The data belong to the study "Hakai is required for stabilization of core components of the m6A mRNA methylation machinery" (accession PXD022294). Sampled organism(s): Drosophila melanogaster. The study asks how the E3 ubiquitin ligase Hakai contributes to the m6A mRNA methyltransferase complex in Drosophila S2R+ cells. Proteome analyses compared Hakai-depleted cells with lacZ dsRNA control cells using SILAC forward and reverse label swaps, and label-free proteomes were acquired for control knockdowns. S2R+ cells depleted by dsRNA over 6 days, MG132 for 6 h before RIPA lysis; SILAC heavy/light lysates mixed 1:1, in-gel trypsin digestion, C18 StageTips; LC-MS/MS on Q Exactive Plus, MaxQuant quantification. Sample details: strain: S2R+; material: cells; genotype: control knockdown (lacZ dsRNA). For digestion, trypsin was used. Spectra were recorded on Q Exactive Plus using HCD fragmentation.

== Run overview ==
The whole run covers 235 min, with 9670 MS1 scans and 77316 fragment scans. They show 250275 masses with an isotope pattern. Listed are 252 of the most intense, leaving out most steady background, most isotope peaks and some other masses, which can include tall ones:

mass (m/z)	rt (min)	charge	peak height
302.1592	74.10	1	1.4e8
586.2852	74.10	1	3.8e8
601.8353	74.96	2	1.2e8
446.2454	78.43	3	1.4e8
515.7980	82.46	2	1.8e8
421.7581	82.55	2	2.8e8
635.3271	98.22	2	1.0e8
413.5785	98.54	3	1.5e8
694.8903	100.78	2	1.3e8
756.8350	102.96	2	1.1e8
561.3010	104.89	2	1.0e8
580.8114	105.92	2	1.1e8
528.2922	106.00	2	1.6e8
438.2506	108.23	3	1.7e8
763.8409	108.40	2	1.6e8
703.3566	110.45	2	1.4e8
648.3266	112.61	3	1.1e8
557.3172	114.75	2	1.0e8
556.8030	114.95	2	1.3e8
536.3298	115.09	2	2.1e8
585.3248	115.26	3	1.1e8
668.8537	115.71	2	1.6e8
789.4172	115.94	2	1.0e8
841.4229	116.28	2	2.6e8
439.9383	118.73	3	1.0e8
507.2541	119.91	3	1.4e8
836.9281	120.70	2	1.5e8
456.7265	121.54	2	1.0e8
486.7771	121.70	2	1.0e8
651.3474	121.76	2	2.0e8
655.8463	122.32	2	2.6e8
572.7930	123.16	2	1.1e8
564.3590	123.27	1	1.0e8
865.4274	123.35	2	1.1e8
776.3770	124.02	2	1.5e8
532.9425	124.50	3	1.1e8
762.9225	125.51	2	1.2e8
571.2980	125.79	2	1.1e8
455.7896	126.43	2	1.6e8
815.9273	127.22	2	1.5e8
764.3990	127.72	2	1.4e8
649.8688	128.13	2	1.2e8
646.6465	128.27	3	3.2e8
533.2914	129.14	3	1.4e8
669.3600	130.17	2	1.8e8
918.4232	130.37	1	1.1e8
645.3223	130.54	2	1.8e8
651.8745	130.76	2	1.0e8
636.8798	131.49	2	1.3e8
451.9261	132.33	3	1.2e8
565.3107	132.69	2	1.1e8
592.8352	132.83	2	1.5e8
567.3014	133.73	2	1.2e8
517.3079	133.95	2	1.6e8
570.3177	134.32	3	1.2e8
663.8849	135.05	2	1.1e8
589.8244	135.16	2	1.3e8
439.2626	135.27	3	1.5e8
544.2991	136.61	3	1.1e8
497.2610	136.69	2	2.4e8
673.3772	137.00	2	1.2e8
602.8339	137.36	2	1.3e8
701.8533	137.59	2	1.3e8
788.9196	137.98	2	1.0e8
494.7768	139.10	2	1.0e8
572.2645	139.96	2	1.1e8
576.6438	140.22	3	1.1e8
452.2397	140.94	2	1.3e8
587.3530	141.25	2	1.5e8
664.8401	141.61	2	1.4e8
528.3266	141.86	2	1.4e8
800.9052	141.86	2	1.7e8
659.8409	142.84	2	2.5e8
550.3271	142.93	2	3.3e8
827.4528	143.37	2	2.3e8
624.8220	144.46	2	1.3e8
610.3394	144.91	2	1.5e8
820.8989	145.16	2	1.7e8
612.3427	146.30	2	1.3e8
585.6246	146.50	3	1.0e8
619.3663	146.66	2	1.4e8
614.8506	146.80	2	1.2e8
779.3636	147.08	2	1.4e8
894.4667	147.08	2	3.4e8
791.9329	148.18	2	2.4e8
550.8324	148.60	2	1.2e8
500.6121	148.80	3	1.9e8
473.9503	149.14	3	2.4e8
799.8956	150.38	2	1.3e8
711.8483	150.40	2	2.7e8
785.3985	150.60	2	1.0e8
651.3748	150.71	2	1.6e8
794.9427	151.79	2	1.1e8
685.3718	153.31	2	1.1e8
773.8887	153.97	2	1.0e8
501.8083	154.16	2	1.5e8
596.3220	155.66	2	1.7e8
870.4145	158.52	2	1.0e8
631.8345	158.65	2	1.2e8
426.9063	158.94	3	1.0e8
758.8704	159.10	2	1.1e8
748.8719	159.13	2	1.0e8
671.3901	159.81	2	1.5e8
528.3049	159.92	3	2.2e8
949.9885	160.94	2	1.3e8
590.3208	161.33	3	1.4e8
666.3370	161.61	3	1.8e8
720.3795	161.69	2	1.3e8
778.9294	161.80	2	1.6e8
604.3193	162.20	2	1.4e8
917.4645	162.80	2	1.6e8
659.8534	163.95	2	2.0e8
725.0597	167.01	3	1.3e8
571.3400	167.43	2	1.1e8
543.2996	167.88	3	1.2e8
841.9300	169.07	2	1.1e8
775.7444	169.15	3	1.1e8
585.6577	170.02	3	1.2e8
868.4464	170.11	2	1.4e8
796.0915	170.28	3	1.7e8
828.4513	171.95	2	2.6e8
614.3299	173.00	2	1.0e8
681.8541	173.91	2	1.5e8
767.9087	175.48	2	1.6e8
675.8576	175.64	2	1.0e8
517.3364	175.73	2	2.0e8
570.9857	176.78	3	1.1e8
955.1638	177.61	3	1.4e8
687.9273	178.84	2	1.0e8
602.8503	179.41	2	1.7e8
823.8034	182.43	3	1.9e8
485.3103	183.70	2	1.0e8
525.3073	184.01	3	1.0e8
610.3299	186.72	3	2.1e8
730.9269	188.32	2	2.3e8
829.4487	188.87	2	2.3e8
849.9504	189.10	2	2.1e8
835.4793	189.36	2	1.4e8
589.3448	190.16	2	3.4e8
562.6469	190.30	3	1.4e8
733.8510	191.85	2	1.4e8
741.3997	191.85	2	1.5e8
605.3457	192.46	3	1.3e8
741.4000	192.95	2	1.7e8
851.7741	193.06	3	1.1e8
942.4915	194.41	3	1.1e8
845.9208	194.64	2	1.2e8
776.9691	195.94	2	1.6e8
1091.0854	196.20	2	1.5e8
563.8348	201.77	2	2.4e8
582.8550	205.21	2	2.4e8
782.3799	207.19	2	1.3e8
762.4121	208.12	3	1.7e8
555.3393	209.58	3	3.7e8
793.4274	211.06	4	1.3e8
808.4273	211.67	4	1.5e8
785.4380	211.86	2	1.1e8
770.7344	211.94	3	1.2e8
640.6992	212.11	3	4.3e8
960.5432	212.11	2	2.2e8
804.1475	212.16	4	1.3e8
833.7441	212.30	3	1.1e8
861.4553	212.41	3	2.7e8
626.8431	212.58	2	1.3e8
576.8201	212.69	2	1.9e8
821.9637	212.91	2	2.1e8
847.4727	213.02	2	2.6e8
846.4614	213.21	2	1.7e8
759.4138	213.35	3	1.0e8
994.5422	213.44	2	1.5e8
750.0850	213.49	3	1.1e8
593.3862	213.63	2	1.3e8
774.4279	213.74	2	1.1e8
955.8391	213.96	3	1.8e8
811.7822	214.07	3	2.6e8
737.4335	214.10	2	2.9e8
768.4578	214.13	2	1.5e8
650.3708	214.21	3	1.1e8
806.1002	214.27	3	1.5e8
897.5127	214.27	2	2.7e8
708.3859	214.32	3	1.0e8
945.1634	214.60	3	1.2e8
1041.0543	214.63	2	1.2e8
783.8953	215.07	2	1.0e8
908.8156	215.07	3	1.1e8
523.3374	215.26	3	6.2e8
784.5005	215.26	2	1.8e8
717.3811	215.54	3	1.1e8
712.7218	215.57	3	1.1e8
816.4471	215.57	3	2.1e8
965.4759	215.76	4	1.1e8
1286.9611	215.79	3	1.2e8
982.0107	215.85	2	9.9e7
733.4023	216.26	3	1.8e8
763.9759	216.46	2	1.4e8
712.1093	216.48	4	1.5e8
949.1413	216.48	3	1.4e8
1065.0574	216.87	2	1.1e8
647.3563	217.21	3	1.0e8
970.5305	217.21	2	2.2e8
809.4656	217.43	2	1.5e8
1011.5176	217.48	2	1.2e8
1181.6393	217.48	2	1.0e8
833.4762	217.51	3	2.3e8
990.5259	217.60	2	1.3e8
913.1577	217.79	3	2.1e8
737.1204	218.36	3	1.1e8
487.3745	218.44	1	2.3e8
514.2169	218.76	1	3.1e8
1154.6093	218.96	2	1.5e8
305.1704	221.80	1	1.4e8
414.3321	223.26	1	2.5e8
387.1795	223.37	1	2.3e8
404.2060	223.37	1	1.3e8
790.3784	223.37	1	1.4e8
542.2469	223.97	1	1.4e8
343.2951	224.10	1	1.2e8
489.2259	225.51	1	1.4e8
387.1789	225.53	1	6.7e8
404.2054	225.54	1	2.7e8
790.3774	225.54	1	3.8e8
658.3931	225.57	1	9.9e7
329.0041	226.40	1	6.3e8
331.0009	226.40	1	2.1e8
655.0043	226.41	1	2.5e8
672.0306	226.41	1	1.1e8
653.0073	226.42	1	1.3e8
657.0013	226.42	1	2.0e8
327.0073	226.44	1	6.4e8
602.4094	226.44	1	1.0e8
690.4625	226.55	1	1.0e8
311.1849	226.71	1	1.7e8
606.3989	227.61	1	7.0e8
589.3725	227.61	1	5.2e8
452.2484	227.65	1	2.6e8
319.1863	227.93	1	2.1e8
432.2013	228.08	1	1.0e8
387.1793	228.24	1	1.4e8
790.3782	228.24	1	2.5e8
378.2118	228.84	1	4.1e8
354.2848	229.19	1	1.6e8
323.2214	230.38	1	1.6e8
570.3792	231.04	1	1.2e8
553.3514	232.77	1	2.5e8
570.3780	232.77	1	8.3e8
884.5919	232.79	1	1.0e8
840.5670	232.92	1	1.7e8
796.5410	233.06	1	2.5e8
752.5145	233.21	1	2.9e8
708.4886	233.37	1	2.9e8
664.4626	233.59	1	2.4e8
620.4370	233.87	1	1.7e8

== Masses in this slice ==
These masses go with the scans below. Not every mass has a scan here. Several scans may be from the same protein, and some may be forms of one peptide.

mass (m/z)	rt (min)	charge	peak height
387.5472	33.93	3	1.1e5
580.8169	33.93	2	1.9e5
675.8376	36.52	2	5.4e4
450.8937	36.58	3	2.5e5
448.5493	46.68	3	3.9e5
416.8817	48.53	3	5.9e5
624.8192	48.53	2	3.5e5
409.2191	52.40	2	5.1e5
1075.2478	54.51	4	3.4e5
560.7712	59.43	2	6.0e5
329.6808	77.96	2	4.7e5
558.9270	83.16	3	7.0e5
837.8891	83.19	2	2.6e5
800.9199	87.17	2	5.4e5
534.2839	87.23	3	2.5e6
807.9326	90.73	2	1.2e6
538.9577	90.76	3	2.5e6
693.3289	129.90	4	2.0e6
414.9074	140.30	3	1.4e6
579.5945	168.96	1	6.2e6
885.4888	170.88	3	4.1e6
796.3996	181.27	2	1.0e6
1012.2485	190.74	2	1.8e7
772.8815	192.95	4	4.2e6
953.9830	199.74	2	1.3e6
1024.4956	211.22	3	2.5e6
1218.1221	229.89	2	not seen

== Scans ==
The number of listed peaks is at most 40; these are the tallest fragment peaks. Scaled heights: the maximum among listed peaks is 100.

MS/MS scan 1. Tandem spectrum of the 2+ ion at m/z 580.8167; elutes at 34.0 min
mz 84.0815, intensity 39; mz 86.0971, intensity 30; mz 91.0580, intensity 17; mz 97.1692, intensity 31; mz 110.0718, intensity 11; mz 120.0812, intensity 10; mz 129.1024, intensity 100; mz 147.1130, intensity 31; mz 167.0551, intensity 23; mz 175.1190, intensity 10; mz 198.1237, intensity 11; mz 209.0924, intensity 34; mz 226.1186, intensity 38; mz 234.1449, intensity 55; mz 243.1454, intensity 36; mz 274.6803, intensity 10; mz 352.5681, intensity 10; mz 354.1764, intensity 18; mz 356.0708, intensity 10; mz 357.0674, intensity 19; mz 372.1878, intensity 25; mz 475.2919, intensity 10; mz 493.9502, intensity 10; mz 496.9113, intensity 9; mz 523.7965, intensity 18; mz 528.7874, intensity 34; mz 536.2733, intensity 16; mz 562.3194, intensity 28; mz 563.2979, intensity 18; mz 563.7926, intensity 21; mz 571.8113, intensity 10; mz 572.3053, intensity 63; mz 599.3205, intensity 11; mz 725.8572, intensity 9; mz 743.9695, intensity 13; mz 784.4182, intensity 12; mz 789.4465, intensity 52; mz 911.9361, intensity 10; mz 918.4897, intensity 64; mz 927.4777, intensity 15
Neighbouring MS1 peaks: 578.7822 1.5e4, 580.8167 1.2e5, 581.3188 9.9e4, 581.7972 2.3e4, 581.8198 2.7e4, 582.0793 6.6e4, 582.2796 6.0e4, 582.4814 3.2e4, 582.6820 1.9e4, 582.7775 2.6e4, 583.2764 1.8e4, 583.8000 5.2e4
Candidate sequences:
  NKENLSAAVSK - 0.99
Matched peaks: 84.0815 [immonium K-NH3], 86.0971 [immonium L/I], 129.1024 [y1-H2O], 147.1130 [y1], 226.1186 [b2-NH3], 234.1449 [y2], 243.1454 [b2], 354.1764 [b3-H2O], 372.1878 [b3], 475.2919 [y5], 523.7965 [y10++], 562.3194 [y6], 571.8113 [prec-H2O++], 572.3053 [prec-NH3++], 599.3205 [b5], 789.4465 [y8], 918.4897 [y9]

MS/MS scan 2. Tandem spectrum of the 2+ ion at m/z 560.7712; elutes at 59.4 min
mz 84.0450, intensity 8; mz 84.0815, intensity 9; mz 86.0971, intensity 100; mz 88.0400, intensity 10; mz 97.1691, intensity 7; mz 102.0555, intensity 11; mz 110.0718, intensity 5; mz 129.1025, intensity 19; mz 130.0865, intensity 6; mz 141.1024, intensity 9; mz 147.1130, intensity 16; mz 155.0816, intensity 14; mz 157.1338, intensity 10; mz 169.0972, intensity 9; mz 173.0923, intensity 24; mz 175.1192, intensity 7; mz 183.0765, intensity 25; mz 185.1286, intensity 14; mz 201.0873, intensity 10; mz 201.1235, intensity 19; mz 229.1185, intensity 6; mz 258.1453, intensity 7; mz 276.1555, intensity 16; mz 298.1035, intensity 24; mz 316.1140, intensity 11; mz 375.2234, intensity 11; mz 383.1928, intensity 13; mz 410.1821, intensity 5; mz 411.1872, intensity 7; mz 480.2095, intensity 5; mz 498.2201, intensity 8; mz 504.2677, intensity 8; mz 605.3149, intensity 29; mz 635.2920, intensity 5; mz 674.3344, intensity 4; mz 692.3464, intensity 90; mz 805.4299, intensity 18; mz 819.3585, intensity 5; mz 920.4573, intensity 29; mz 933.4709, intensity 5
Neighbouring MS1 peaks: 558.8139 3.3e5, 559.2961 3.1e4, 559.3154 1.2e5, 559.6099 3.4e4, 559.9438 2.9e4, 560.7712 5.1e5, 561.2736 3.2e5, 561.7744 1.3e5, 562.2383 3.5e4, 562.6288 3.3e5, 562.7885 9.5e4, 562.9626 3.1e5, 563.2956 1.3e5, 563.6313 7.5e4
Candidate sequences:
  EADLSTEVEK - 0.99
Matched peaks: 84.0450 [immonium E-H2O], 84.0815 [immonium K-NH3], 86.0971 [immonium L/I], 88.0400 [immonium D], 102.0555 [a1], 129.1025 [y1-H2O], 130.0865 [y1-NH3], 147.1130 [y1], 173.0923 [a2], 183.0765 [b2-H2O], 201.0873 [b2], 201.1235 [int LS], 229.1185 [int DL], 258.1453 [y2-H2O], 276.1555 [y2], 298.1035 [b3-H2O], 316.1140 [b3], 375.2234 [y3], 411.1872 [b4-H2O], 498.2201 [b5-H2O], 504.2677 [y4], 605.3149 [y5], 674.3344 [y6-H2O], 692.3464 [y6], 805.4299 [y7], 920.4573 [y8]

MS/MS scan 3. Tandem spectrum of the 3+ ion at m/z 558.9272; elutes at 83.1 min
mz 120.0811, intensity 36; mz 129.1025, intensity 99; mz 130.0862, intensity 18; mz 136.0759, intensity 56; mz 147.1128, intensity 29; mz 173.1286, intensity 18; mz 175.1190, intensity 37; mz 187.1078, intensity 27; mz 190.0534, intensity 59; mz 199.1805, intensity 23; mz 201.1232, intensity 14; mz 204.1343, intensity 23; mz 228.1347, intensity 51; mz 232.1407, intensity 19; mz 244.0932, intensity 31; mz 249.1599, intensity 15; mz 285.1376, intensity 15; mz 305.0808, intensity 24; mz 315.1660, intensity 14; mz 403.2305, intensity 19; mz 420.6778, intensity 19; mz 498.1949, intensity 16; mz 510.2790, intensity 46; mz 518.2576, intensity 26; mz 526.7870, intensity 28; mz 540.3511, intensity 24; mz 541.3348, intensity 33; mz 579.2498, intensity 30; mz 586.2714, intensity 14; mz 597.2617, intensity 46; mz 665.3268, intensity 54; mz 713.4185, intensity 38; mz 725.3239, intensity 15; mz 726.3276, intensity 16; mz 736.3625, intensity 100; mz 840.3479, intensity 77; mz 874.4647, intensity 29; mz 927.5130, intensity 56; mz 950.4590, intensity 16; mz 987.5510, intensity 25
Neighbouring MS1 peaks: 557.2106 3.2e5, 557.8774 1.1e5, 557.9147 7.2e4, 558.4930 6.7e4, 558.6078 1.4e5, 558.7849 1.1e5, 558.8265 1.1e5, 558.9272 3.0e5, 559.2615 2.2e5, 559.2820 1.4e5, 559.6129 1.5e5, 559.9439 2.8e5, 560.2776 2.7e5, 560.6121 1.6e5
Candidate sequences:
  GHTDSVQDVAFDAQGK - 0.99
Matched peaks: 120.0811 [immonium F], 129.1025 [y1-H2O], 130.0862 [y1-NH3], 147.1128 [y1], 187.1078 [y2-NH3], 204.1343 [y2], 228.1347 [int VQ], 244.0932 [int QD], 315.1660 [y3-NH3], 403.2305 [y4], 420.6778 [b8++], 498.1949 [b5], 518.2576 [y5], 579.2498 [b6-H2O], 597.2617 [b6], 665.3268 [y6], 725.3239 [b7], 736.3625 [y7], 840.3479 [b8], 950.4590 [y9]

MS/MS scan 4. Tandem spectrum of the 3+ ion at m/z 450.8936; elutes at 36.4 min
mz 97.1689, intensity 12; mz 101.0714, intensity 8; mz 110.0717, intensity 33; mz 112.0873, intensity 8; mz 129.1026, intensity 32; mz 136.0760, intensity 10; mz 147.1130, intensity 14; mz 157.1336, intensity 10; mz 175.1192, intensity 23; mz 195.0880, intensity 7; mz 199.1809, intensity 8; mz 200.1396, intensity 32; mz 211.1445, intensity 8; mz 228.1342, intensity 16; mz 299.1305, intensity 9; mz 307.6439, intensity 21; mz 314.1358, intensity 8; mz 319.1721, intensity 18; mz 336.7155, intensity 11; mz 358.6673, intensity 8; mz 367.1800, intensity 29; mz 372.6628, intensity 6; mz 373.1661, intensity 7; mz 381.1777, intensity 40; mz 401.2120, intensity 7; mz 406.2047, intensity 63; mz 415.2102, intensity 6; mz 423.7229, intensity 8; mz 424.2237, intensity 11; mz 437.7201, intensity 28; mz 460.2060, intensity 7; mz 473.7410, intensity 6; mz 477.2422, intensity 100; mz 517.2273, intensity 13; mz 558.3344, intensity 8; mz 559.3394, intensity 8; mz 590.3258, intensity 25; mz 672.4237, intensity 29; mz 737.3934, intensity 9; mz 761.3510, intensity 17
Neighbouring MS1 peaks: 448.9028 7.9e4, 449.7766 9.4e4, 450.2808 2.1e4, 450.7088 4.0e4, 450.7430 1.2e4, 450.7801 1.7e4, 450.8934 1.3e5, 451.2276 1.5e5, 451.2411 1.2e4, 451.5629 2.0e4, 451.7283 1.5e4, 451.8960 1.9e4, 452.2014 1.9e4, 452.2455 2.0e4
Candidate sequences:
  GHHQGPFLASGSR - 0.99
Matched peaks: 101.0714 [immonium Q], 110.0717 [immonium H], 112.0873 [immonium R-NH3], 175.1192 [y1], 195.0880 [b2], 299.1305 [b6-NH3++], 307.6439 [b6++], 314.1358 [b3-H2O], 319.1721 [y3], 372.6628 [b7-NH3++], 381.1777 [b7++], 406.2047 [y4], 437.7201 [b8++], 460.2060 [b4], 477.2422 [y5], 517.2273 [b5], 590.3258 [y6], 737.3934 [y7], 761.3510 [b7]

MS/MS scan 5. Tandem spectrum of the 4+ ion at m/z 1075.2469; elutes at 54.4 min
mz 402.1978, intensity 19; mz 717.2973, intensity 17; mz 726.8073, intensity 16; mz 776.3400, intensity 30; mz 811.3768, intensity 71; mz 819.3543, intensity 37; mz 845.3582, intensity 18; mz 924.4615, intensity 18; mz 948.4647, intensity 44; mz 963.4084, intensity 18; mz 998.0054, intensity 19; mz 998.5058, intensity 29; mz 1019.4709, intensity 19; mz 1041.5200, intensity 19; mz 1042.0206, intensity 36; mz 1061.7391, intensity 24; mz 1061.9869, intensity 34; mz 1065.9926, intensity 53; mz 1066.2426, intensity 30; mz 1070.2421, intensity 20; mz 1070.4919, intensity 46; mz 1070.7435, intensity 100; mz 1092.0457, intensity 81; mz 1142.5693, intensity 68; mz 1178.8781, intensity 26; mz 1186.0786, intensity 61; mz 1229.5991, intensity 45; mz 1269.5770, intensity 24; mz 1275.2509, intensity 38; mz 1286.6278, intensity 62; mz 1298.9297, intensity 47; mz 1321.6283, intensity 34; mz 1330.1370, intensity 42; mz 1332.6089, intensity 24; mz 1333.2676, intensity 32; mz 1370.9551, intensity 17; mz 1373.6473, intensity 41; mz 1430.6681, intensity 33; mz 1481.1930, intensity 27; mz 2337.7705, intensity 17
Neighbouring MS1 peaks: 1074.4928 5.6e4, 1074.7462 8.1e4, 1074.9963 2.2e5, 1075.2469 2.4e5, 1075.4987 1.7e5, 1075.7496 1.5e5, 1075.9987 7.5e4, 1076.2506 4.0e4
Candidate sequences: unknown

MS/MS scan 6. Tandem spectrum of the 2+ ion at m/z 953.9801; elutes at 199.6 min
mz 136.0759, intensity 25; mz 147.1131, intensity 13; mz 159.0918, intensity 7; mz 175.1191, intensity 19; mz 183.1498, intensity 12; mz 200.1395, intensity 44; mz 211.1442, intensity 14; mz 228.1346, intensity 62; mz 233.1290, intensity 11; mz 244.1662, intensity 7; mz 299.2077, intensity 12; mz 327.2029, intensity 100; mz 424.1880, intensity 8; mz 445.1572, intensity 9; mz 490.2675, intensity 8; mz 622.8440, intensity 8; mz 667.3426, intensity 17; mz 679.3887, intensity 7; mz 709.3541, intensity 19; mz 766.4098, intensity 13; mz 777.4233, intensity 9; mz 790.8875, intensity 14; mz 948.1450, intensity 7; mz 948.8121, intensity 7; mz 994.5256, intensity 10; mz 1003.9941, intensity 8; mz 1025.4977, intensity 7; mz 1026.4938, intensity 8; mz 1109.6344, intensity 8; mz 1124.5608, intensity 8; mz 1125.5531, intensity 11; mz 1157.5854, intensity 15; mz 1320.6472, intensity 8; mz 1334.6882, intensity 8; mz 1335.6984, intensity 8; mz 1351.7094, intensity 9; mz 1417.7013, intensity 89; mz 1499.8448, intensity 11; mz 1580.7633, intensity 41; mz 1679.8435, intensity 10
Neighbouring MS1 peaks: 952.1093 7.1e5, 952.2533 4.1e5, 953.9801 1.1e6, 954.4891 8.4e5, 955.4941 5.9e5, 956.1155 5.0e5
Candidate sequences:
  NLVYPYYDIVFQGSTK - 0.99
Matched peaks: 136.0759 [immonium Y], 147.1131 [y1], 200.1395 [a2], 228.1346 [b2], 299.2077 [a3], 327.2029 [b3], 424.1880 [int YPY], 490.2675 [b4], 667.3426 [y6], 709.3541 [y12++], 766.4098 [y7], 790.8875 [y13++], 994.5256 [y9], 1157.5854 [y10], 1320.6472 [y11], 1417.7013 [y12], 1580.7633 [y13], 1679.8435 [y14]

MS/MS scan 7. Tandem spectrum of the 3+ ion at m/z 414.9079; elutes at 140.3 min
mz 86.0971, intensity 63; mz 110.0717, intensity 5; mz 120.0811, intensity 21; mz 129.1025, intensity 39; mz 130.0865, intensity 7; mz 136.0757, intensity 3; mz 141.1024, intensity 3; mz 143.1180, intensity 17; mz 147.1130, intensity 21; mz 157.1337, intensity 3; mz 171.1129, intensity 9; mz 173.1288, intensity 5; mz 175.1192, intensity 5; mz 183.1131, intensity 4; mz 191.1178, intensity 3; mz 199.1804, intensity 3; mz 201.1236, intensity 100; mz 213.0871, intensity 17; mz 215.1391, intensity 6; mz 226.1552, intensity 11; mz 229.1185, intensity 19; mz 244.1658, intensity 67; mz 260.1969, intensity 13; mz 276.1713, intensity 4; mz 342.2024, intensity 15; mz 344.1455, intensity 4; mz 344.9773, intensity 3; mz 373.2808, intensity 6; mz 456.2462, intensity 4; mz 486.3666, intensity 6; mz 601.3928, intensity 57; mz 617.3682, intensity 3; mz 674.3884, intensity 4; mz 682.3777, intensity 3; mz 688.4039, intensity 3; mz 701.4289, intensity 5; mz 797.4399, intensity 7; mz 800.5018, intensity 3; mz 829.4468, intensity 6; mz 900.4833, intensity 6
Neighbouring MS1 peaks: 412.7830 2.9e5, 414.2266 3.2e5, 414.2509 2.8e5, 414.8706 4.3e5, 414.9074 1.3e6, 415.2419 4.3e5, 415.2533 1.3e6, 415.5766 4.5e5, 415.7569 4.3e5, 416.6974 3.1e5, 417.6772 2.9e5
Candidate sequences:
  VAFKLDLPDPK - 0.99
Matched peaks: 86.0971 [immonium L/I], 120.0811 [immonium F], 129.1025 [y1-H2O], 130.0865 [y1-NH3], 143.1180 [a2], 147.1130 [y1], 171.1129 [b2], 226.1552 [y2-H2O], 244.1658 [y2], 342.2024 [int LDL], 456.2462 [y4], 674.3884 [b6], 797.4399 [y7]

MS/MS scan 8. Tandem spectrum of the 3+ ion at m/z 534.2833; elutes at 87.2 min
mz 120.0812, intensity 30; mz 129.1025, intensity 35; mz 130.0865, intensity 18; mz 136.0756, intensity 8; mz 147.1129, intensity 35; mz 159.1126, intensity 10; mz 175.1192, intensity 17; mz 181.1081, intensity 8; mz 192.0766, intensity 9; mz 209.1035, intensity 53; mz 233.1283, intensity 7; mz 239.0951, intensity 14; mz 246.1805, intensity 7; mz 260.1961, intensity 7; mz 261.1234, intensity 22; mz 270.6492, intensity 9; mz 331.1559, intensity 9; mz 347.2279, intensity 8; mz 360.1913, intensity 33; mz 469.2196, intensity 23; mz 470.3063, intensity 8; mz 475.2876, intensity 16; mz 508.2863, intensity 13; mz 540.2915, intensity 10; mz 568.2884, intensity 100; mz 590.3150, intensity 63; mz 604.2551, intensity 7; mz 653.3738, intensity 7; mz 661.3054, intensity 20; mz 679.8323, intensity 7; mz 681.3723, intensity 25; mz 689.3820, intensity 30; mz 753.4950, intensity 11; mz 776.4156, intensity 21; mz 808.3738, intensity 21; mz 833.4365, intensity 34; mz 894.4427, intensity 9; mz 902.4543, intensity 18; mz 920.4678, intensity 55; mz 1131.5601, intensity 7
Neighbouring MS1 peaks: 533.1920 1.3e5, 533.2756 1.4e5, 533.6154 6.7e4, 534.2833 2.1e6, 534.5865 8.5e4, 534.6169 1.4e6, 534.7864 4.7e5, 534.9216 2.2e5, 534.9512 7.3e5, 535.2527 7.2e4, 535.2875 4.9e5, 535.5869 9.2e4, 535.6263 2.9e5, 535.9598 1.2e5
Candidate sequences:
  AHPYVISGSVDQTVK - 0.99
Matched peaks: 129.1025 [y1-H2O], 130.0865 [y1-NH3], 136.0756 [immonium Y], 147.1129 [y1], 181.1081 [a2], 209.1035 [b2], 233.1283 [int PY-CO], 246.1805 [y2], 261.1234 [int PY], 347.2279 [y3], 360.1913 [int PYV], 469.2196 [b4], 475.2876 [y4], 540.2915 [a5], 568.2884 [b5], 590.3150 [y5], 653.3738 [a6], 681.3723 [b6], 689.3820 [y6], 776.4156 [y7], 833.4365 [y8], 894.4427 [b9-H2O], 902.4543 [y9-H2O], 920.4678 [y9]

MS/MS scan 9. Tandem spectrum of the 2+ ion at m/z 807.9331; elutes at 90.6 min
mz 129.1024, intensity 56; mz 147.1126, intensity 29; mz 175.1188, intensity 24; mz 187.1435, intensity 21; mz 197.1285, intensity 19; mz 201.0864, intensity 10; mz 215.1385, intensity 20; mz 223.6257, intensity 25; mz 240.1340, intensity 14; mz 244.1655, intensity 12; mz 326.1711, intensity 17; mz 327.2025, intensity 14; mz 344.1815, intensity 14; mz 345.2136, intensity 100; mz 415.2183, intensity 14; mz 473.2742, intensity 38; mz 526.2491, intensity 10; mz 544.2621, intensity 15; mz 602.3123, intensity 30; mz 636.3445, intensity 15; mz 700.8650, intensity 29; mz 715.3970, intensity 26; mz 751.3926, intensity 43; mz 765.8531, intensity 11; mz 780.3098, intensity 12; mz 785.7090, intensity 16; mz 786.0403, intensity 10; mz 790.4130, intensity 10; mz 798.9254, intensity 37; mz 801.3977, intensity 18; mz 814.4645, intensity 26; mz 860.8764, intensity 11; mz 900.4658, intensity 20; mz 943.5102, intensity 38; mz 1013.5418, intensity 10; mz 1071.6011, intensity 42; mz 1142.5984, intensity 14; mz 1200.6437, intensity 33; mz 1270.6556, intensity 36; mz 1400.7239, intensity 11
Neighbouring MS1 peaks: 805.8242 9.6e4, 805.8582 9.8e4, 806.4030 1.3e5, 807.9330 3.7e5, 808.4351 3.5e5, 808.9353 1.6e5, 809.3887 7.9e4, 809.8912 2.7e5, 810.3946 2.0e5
Candidate sequences:
  LTEAEKEVIEGAPTK - 0.99
Matched peaks: 129.1024 [y1-H2O], 147.1126 [y1], 187.1435 [a2], 197.1285 [b2-H2O], 201.0864 [int EA], 215.1385 [b2], 326.1711 [b3-H2O], 327.2025 [y3-H2O], 344.1815 [b3], 345.2136 [y3], 415.2183 [b4], 473.2742 [y5], 526.2491 [b5-H2O], 544.2621 [b5], 602.3123 [y6], 636.3445 [y12++], 700.8650 [y13++], 715.3970 [y7], 751.3926 [y14++], 798.9254 [prec-H2O++], 801.3977 [b7], 814.4645 [y8], 900.4658 [b8], 943.5102 [y9], 1013.5418 [b9], 1071.6011 [y10], 1142.5984 [b10], 1200.6437 [y11], 1270.6556 [b12], 1400.7239 [y13]

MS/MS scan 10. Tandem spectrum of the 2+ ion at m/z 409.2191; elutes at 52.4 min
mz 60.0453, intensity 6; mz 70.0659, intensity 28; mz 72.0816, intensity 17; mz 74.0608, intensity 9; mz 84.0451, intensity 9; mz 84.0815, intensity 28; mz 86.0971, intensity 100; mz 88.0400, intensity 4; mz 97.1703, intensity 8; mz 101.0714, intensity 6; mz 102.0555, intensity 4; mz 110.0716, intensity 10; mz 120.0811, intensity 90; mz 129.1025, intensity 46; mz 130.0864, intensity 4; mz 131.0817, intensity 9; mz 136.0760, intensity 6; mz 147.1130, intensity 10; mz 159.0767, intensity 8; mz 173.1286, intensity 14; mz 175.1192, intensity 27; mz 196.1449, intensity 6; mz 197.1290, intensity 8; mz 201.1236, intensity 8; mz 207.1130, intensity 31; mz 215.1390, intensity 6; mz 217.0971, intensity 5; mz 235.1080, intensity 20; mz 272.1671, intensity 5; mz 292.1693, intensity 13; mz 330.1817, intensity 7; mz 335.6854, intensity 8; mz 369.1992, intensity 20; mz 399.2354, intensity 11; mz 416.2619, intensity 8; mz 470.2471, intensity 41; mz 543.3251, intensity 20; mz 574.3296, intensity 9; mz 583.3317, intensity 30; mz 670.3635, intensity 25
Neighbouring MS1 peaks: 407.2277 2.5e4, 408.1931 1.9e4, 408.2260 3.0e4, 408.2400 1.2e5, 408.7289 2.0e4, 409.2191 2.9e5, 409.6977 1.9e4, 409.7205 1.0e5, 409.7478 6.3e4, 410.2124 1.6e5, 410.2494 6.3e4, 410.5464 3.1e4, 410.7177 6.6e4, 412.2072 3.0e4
Candidate sequences:
  FSLTGHR - 0.90
Matched peaks: 60.0453 [immonium S], 74.0608 [immonium T], 86.0971 [immonium L/I], 110.0716 [immonium H], 120.0811 [immonium F], 131.0817 [int TG-CO], 159.0767 [int TG], 173.1286 [int SL-CO], 175.1192 [y1], 197.1290 [int LT-H2O], 201.1236 [int SL], 207.1130 [a2], 215.1390 [int LT], 217.0971 [b2-H2O], 235.1080 [b2], 292.1693 [y5++], 330.1817 [b3-H2O], 335.6854 [y6++], 369.1992 [y3], 470.2471 [y4], 583.3317 [y5], 670.3635 [y6]

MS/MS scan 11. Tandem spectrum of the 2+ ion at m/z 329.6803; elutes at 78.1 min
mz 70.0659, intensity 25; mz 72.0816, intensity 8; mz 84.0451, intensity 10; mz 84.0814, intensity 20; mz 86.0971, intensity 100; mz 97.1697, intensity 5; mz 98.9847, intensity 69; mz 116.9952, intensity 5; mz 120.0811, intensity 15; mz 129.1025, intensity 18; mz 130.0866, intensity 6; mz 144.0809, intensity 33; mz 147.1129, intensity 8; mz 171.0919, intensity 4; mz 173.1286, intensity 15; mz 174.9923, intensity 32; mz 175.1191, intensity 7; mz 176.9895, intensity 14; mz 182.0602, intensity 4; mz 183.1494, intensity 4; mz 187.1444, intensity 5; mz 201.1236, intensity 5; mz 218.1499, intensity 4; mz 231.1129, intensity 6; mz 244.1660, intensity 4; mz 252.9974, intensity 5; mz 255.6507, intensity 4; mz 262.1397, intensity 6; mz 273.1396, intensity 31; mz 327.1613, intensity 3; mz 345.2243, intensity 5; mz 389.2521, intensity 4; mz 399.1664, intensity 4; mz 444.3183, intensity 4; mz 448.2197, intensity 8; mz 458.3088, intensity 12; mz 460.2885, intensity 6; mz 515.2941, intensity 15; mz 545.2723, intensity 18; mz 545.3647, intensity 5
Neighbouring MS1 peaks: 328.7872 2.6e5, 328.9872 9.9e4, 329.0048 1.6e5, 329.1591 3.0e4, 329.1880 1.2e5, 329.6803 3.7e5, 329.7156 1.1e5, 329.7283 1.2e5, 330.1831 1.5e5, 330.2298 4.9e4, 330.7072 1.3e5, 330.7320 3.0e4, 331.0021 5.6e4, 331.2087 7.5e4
Candidate sequences: none found

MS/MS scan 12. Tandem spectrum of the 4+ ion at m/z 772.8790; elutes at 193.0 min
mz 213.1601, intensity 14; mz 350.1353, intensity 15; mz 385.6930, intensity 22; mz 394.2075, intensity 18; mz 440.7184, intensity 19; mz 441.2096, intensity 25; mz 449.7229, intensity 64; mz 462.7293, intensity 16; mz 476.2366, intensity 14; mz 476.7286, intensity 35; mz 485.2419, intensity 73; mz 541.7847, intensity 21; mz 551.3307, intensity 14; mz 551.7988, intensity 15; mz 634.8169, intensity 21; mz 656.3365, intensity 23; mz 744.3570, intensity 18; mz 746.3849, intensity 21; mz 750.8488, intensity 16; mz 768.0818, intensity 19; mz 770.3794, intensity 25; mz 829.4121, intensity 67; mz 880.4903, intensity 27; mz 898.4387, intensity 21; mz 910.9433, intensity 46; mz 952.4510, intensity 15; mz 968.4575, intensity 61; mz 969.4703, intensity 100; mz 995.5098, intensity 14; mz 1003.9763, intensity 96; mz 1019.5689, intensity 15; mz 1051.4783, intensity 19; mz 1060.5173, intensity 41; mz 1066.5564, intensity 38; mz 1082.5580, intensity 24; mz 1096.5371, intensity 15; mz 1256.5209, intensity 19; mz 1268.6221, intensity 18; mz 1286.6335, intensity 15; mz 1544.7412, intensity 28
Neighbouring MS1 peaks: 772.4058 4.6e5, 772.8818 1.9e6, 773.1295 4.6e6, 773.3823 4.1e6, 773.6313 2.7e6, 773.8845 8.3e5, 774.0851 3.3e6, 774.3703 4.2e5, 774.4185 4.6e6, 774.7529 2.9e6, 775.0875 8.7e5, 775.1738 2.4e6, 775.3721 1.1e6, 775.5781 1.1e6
Candidate sequences:
  QREELNQAIADYLGSNGYADSLETFRK - 0.99
Matched peaks: 350.1353 [int ADY], 385.6930 [b6++], 440.7184 [b7-H2O++], 441.2096 [b7-NH3++], 449.7229 [b7++], 476.2366 [b8-H2O++], 476.7286 [b8-NH3++], 485.2419 [b8++], 541.7847 [b9++], 551.3307 [y4], 634.8169 [b11++], 656.3365 [b5], 744.3570 [y13++], 770.3794 [b6], 829.4121 [y15++], 880.4903 [y7], 898.4387 [b7], 910.9433 [y16++], 952.4510 [b8-NH3], 968.4575 [y17++], 969.4703 [b8], 995.5098 [y8], 1003.9763 [y18++], 1060.5173 [y19++], 1066.5564 [y9], 1082.5580 [b9], 1268.6221 [b11], 1286.6335 [y11]

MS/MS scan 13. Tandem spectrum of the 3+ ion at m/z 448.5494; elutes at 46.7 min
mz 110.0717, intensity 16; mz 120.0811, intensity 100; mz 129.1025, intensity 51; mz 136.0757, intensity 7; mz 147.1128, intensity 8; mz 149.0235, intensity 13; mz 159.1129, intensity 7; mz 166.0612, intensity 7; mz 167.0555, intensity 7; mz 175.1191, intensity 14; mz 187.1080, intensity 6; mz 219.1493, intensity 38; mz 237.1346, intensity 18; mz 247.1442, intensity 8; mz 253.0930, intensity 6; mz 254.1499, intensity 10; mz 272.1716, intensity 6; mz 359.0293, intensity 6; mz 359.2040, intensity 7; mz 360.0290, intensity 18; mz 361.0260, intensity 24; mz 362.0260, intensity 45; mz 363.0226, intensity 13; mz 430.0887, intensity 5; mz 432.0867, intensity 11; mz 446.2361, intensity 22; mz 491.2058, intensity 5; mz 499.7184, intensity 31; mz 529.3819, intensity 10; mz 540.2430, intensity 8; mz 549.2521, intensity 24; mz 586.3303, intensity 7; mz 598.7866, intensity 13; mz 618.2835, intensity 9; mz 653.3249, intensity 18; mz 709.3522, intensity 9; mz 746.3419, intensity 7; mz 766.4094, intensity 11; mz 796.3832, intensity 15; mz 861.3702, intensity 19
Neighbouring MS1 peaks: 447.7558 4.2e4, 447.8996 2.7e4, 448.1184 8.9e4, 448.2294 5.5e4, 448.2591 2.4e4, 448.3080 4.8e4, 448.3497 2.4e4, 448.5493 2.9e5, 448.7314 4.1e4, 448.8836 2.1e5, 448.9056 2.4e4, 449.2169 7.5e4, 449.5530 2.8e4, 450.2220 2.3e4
Candidate sequences: not identified

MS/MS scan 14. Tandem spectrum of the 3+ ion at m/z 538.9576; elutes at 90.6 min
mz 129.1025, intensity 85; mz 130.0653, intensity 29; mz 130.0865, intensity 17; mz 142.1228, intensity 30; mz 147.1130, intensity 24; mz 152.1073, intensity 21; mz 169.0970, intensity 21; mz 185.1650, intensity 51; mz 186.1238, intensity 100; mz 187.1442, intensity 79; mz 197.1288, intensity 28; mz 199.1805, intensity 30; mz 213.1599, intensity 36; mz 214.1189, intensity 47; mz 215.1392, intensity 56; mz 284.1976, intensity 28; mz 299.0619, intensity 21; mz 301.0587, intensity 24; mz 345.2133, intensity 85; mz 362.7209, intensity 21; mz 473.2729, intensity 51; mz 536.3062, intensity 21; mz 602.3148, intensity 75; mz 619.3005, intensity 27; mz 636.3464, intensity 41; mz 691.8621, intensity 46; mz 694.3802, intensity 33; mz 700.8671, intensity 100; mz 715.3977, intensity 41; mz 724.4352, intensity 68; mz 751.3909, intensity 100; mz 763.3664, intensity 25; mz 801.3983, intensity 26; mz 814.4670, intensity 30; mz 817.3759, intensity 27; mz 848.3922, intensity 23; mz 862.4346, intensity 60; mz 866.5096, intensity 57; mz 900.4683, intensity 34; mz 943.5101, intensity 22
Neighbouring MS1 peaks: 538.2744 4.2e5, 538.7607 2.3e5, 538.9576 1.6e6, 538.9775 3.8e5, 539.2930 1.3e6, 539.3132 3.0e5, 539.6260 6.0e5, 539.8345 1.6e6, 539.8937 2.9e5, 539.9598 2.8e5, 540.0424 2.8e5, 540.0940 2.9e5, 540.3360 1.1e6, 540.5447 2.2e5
Same neutral mass as scan 9, in a different charge state and at about the same time. The peaks in common include that scan's y5, y6, y7, y8, y9, y12++, y13++ and y14++.
Candidate sequences:
  LTEAEKEVIEGAPTK - 0.99
Matched peaks: 129.1025 [y1-H2O], 130.0865 [y1-NH3], 147.1130 [y1], 169.0970 [int AP], 185.1650 [int VI-CO], 187.1442 [a2], 197.1288 [b2-H2O], 213.1599 [int VI], 215.1392 [b2], 345.2133 [y3], 473.2729 [y5], 536.3062 [y10++], 602.3148 [y6], 636.3464 [y12++], 691.8621 [y13-H2O++], 700.8671 [y13++], 715.3977 [y7], 751.3909 [y14++], 801.3983 [b7], 814.4670 [y8], 900.4683 [b8], 943.5101 [y9]

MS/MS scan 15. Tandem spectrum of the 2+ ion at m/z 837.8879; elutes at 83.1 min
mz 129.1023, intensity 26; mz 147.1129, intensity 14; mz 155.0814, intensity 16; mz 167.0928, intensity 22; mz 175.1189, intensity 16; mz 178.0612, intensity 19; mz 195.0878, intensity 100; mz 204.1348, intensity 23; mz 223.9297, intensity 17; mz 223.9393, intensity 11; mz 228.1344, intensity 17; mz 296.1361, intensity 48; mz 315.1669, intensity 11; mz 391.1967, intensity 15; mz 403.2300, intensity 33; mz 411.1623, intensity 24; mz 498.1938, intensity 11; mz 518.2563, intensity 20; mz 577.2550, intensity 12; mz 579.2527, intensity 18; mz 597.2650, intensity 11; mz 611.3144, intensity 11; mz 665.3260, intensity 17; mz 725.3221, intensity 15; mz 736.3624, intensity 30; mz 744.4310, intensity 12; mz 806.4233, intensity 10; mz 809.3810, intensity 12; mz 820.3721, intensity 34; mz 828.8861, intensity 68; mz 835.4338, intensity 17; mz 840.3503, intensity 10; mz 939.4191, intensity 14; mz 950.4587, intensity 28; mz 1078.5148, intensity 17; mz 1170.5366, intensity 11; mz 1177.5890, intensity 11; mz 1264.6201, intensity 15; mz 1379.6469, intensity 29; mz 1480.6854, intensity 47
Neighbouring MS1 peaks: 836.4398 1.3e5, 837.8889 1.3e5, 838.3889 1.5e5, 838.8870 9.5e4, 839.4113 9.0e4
The same neutral mass as scan 3, at another charge and at about the same time. The peaks in common include that scan's b8, y1, y2, y4, y5, y6, y7 and y9.
Candidate sequences:
  GHTDSVQDVAFDAQGK - 0.99
Matched peaks: 129.1023 [y1-H2O], 147.1129 [y1], 167.0928 [a2], 195.0878 [b2], 204.1348 [y2], 228.1344 [int VQ], 296.1361 [b3], 315.1669 [y3-NH3], 403.2300 [y4], 411.1623 [b4], 498.1938 [b5], 518.2563 [y5], 579.2527 [b6-H2O], 597.2650 [b6], 665.3260 [y6], 725.3221 [b7], 736.3624 [y7], 809.3810 [y15++], 828.8861 [prec-H2O++], 835.4338 [y8], 840.3503 [b8], 939.4191 [b9], 950.4587 [y9], 1078.5148 [y10], 1177.5890 [y11], 1264.6201 [y12], 1379.6469 [y13], 1480.6854 [y14]

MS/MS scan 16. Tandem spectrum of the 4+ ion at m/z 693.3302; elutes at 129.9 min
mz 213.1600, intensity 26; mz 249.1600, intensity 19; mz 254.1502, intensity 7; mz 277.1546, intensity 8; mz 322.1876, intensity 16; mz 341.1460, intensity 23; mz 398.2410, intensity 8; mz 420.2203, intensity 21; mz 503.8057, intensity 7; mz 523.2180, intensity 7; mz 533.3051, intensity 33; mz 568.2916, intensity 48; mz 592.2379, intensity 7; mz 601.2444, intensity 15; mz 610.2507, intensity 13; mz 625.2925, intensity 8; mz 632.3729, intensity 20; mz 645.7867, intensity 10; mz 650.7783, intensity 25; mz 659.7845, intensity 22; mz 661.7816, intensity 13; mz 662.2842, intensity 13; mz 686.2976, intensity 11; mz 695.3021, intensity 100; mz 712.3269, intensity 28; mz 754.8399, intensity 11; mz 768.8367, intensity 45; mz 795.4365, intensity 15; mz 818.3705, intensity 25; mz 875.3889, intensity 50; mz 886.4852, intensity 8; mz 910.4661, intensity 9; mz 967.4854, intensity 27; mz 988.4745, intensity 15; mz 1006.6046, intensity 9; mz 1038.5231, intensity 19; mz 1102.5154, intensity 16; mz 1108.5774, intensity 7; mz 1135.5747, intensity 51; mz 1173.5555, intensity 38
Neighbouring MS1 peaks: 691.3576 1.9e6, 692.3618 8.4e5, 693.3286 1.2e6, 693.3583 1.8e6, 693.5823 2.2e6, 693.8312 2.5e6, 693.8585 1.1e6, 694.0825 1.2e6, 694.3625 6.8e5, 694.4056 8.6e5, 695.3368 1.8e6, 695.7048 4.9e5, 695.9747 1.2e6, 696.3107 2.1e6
Candidate sequences:
  TM[+15.9949]HGHDHNVSSVAFVPAGDYVLSASR - 0.99
Matched peaks: 341.1460 [int PAGD], 420.2203 [y4], 523.2180 [b9++], 533.3051 [y5], 568.2916 [y11++], 601.2444 [b11-H2O++], 610.2507 [b11++], 632.3729 [y6], 650.7783 [b12-H2O++], 659.7845 [b12++], 686.2976 [b13-H2O++], 695.3021 [b13++], 768.8367 [b14++], 795.4365 [y7], 818.3705 [b15++], 910.4661 [y8], 967.4854 [y9], 1038.5231 [y10], 1135.5747 [y11]
Probable co-eluting peptide: LVANLYSTSDFR/2 at m/z 693.36, with 213.1600 [b2], 322.1876 [y2], 398.2410 [b4], 625.2925 [y5], 712.3269 [y6], 875.3889 [y7], 988.4745 [y8], 1102.5154 [y9], 1173.5555 [y10]

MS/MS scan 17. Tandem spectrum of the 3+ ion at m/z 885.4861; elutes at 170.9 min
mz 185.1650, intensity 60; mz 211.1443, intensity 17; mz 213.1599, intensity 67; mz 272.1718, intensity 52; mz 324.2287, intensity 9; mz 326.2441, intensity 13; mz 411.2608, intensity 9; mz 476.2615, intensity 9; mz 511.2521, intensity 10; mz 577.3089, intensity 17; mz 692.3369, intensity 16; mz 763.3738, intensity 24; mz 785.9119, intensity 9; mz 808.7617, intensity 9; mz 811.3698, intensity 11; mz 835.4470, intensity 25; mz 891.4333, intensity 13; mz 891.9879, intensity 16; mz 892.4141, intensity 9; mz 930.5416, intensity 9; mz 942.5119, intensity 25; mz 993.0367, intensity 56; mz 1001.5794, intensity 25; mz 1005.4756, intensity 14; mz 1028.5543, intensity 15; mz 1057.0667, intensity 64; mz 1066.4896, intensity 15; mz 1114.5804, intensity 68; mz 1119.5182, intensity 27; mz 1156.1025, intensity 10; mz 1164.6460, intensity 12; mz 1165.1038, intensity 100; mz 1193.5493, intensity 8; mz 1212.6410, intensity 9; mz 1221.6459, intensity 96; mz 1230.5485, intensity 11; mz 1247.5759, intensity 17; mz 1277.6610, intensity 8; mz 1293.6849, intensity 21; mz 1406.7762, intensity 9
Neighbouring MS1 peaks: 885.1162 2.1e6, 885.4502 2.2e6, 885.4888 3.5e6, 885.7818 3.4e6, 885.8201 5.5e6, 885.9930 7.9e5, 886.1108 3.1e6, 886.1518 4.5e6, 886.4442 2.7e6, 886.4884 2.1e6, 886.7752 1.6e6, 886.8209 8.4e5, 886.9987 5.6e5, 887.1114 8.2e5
Candidate sequences:
  VILTDGATTIVQTRPGETVGELVER - 0.90
Matched peaks: 185.1650 [a2], 213.1599 [b2], 326.2441 [b3], 785.9119 [y14++], 835.4470 [y15++], 891.9879 [y16++], 942.5119 [y17++], 993.0367 [y18++], 1028.5543 [y19++], 1057.0667 [y20++], 1114.5804 [y21++], 1156.1025 [y22-H2O++], 1165.1038 [y22++], 1212.6410 [y23-H2O++], 1221.6459 [y23++]

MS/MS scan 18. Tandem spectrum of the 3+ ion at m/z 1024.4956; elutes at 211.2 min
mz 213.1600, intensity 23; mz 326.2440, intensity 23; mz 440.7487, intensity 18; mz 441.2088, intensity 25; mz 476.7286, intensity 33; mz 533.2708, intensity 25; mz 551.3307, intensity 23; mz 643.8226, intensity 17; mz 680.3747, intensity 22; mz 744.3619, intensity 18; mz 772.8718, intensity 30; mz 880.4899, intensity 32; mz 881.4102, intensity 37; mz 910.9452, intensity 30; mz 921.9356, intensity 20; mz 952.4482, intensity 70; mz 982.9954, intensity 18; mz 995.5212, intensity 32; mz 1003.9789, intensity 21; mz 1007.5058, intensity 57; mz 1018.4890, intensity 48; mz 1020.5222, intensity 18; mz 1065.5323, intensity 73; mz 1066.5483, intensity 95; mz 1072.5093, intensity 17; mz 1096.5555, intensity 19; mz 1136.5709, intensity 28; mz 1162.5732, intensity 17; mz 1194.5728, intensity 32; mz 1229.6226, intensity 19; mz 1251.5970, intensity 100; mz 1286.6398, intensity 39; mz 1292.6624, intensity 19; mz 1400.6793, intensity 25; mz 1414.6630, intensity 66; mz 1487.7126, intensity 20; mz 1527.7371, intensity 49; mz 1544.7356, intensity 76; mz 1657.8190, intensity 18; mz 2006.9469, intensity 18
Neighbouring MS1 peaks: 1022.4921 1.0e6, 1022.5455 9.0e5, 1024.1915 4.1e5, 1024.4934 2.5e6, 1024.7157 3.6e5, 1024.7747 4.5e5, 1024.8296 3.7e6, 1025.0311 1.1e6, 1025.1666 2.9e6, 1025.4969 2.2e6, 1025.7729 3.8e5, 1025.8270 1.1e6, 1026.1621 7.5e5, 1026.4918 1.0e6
Compared with scan 12, the neutral mass is about 17.02 Da lighter. The peaks in common include scan 12's y4, y7, y8, y9, y11, y13++, y16++ and y18++. Shifted by that mass, divided by the ion's charge: that scan's b7 to 881.4102, b7++ to 441.2088, b8 to 952.4482, b8++ to 476.7286, b9 to 1065.5323.
Candidate sequences:
  [-17.0265]-QREELNQAIADYLGSNGYADSLETFRK - 0.99
Matched peaks: 440.7487 [y7++], 441.2088 [b7++], 476.7286 [b8++], 533.2708 [b9++], 551.3307 [y4], 643.8226 [y11++], 680.3747 [y5], 744.3619 [y13++], 772.8718 [y14++], 880.4899 [y7], 881.4102 [b7], 910.9452 [y16++], 921.9356 [b17++], 952.4482 [b8], 995.5212 [y8], 1003.9789 [y18++], 1018.4890 [prec-H2O+++], 1065.5323 [b9], 1066.5483 [y9], 1136.5709 [b10], 1229.6226 [y10], 1251.5970 [b11], 1286.6398 [y11], 1400.6793 [y12], 1414.6630 [b12], 1487.7126 [y13], 1527.7371 [b13], 1544.7356 [y14], 1657.8190 [y15], 2006.9469 [y18]

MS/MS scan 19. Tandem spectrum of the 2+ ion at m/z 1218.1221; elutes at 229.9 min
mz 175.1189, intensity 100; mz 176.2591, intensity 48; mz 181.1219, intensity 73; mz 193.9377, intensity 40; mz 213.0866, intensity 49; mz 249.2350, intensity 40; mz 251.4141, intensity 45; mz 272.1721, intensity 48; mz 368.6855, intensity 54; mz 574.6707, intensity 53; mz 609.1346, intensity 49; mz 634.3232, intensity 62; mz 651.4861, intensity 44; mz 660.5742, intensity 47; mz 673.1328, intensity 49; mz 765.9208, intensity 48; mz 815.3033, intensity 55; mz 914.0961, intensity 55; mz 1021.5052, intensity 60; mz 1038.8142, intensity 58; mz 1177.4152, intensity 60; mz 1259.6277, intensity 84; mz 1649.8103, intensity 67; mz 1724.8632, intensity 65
Candidate sequences: no reliable match

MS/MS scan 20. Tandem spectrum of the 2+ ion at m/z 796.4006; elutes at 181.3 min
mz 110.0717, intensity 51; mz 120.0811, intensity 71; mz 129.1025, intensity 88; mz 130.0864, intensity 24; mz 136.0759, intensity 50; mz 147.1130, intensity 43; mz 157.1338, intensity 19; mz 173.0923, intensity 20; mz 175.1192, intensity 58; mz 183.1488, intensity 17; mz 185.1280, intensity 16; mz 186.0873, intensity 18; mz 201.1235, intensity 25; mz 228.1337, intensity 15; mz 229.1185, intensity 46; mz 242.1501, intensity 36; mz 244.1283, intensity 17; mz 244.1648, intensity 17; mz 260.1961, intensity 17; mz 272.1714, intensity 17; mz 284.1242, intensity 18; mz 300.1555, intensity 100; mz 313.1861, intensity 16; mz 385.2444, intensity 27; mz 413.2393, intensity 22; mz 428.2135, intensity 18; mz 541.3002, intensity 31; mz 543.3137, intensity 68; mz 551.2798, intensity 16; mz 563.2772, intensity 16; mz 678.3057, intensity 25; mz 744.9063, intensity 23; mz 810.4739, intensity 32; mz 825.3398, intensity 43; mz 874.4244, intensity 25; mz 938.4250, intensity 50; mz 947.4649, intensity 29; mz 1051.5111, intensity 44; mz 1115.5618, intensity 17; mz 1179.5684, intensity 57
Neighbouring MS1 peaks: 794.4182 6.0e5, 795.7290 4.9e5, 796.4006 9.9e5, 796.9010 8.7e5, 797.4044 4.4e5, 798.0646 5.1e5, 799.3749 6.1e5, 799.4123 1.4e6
Candidate sequences:
  IDAIQLIM[+15.9949]DTETGR - 0.99
Matched peaks: 175.1192 [y1], 201.1235 [a2], 229.1185 [b2], 300.1555 [b3], 313.1861 [int AIQ], 385.2444 [a4], 413.2393 [b4], 428.2135 [int DAIQ], 541.3002 [b5], 563.2772 [y5], 678.3057 [y6], 825.3398 [y7], 874.4244 [y8-CH4SO], 938.4250 [y8], 1051.5111 [y9], 1179.5684 [y10]

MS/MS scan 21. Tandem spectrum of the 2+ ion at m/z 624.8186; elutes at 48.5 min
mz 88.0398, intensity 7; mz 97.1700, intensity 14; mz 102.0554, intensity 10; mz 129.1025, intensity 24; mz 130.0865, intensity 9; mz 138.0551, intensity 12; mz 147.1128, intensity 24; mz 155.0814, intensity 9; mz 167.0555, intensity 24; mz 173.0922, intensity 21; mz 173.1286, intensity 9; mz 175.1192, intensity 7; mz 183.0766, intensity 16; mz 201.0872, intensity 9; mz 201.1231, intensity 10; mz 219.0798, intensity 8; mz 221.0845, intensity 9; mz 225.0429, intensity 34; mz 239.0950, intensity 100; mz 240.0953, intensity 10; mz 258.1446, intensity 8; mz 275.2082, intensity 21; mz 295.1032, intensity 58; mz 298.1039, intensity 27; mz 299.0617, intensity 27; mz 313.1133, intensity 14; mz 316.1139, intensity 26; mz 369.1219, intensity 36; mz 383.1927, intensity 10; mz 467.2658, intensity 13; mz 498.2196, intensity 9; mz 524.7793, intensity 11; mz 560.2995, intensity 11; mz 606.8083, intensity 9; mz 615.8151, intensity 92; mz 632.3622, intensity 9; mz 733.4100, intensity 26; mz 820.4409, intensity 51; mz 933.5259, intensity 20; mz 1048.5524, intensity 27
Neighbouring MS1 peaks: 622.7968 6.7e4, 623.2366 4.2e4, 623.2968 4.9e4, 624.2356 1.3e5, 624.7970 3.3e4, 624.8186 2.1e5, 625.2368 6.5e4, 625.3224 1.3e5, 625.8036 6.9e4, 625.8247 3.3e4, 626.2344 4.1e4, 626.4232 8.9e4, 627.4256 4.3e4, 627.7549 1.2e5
Relative to scan 2, this peptide measures about 128.09 Da heavier. Shared peaks include that scan's b2, b3 and y1. Moved by the same mass: scan 2's y4 to 632.3622 (y5 here), y5 to 733.4100 (y6 here), y6 to 820.4409 (y7 here), y7 to 933.5259 (y8 here), y8 to 1048.5524 (y9 here).
Candidate sequences:
  EADLSTEVEKK - 0.99
Matched peaks: 88.0398 [immonium D], 102.0554 [a1], 129.1025 [y1-H2O], 130.0865 [y1-NH3], 147.1128 [y1], 173.0922 [a2], 173.1286 [int LS-CO], 183.0766 [b2-H2O], 201.0872 [b2], 201.1231 [int LS], 258.1446 [int EK], 275.2082 [y2], 298.1039 [b3-H2O], 316.1139 [b3], 467.2658 [y8++], 498.2196 [b5-H2O], 524.7793 [y9++], 560.2995 [y10++], 615.8151 [prec-H2O++], 632.3622 [y5], 733.4100 [y6], 820.4409 [y7], 933.5259 [y8], 1048.5524 [y9]

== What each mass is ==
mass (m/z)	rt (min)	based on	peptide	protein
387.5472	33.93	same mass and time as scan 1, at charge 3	NKENLSAAVSK	loco
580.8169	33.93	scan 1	NKENLSAAVSK	loco
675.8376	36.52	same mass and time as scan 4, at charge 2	GHHQGPFLASGSR	Lis-1
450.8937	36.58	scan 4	GHHQGPFLASGSR	Lis-1
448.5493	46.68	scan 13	no label	-
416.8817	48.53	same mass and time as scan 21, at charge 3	EADLSTEVEKK	Lis-1
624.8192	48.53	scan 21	EADLSTEVEKK	Lis-1
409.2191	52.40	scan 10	FSLTGHR	Lis-1
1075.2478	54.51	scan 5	no label	-
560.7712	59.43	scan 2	EADLSTEVEK	Lis-1
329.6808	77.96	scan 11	no label	-
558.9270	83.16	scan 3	GHTDSVQDVAFDAQGK	Lis-1
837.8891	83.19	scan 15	GHTDSVQDVAFDAQGK	Lis-1
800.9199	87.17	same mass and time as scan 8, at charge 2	AHPYVISGSVDQTVK	Lis-1
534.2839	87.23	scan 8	AHPYVISGSVDQTVK	Lis-1
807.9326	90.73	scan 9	LTEAEKEVIEGAPTK	Lis-1
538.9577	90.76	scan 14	LTEAEKEVIEGAPTK	Lis-1
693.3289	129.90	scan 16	TM[+15.9949]HGHDHNVSSVAFVPAGDYVLSASR	Lis-1
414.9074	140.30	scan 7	VAFKLDLPDPK	loco
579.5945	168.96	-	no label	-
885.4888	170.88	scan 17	VILTDGATTIVQTRPGETVGELVER	loco
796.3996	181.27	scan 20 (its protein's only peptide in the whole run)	IDAIQLIM[+15.9949]DTETGR	Caper (rests on one peptide)
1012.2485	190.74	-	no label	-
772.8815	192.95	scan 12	QREELNQAIADYLGSNGYADSLETFRK	Lis-1
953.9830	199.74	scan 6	NLVYPYYDIVFQGSTK	loco
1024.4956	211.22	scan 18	[-17.0265]-QREELNQAIADYLGSNGYADSLETFRK	Lis-1
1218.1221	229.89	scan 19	no label	-

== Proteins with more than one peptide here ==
- Scans 1, 6, 7 and 17: 4 peptides of Regulator of G-protein signaling loco (loco, Q9VCX1). These scans cover residues 1076-1100, 1106-1121, 1143-1153 and 1387-1397 of its 1541 residues.
- Scans 2, 3, 4, 8, 9, 10, 12, 14, 15, 16, 18 and 21: 9 peptides of Lissencephaly-1 homolog (Lis-1, Q7KNS3). These scans cover residues 9-46, 72-86, 102-108, 148-163, 188-213, 305-317 and 392-406 of its 411 residues.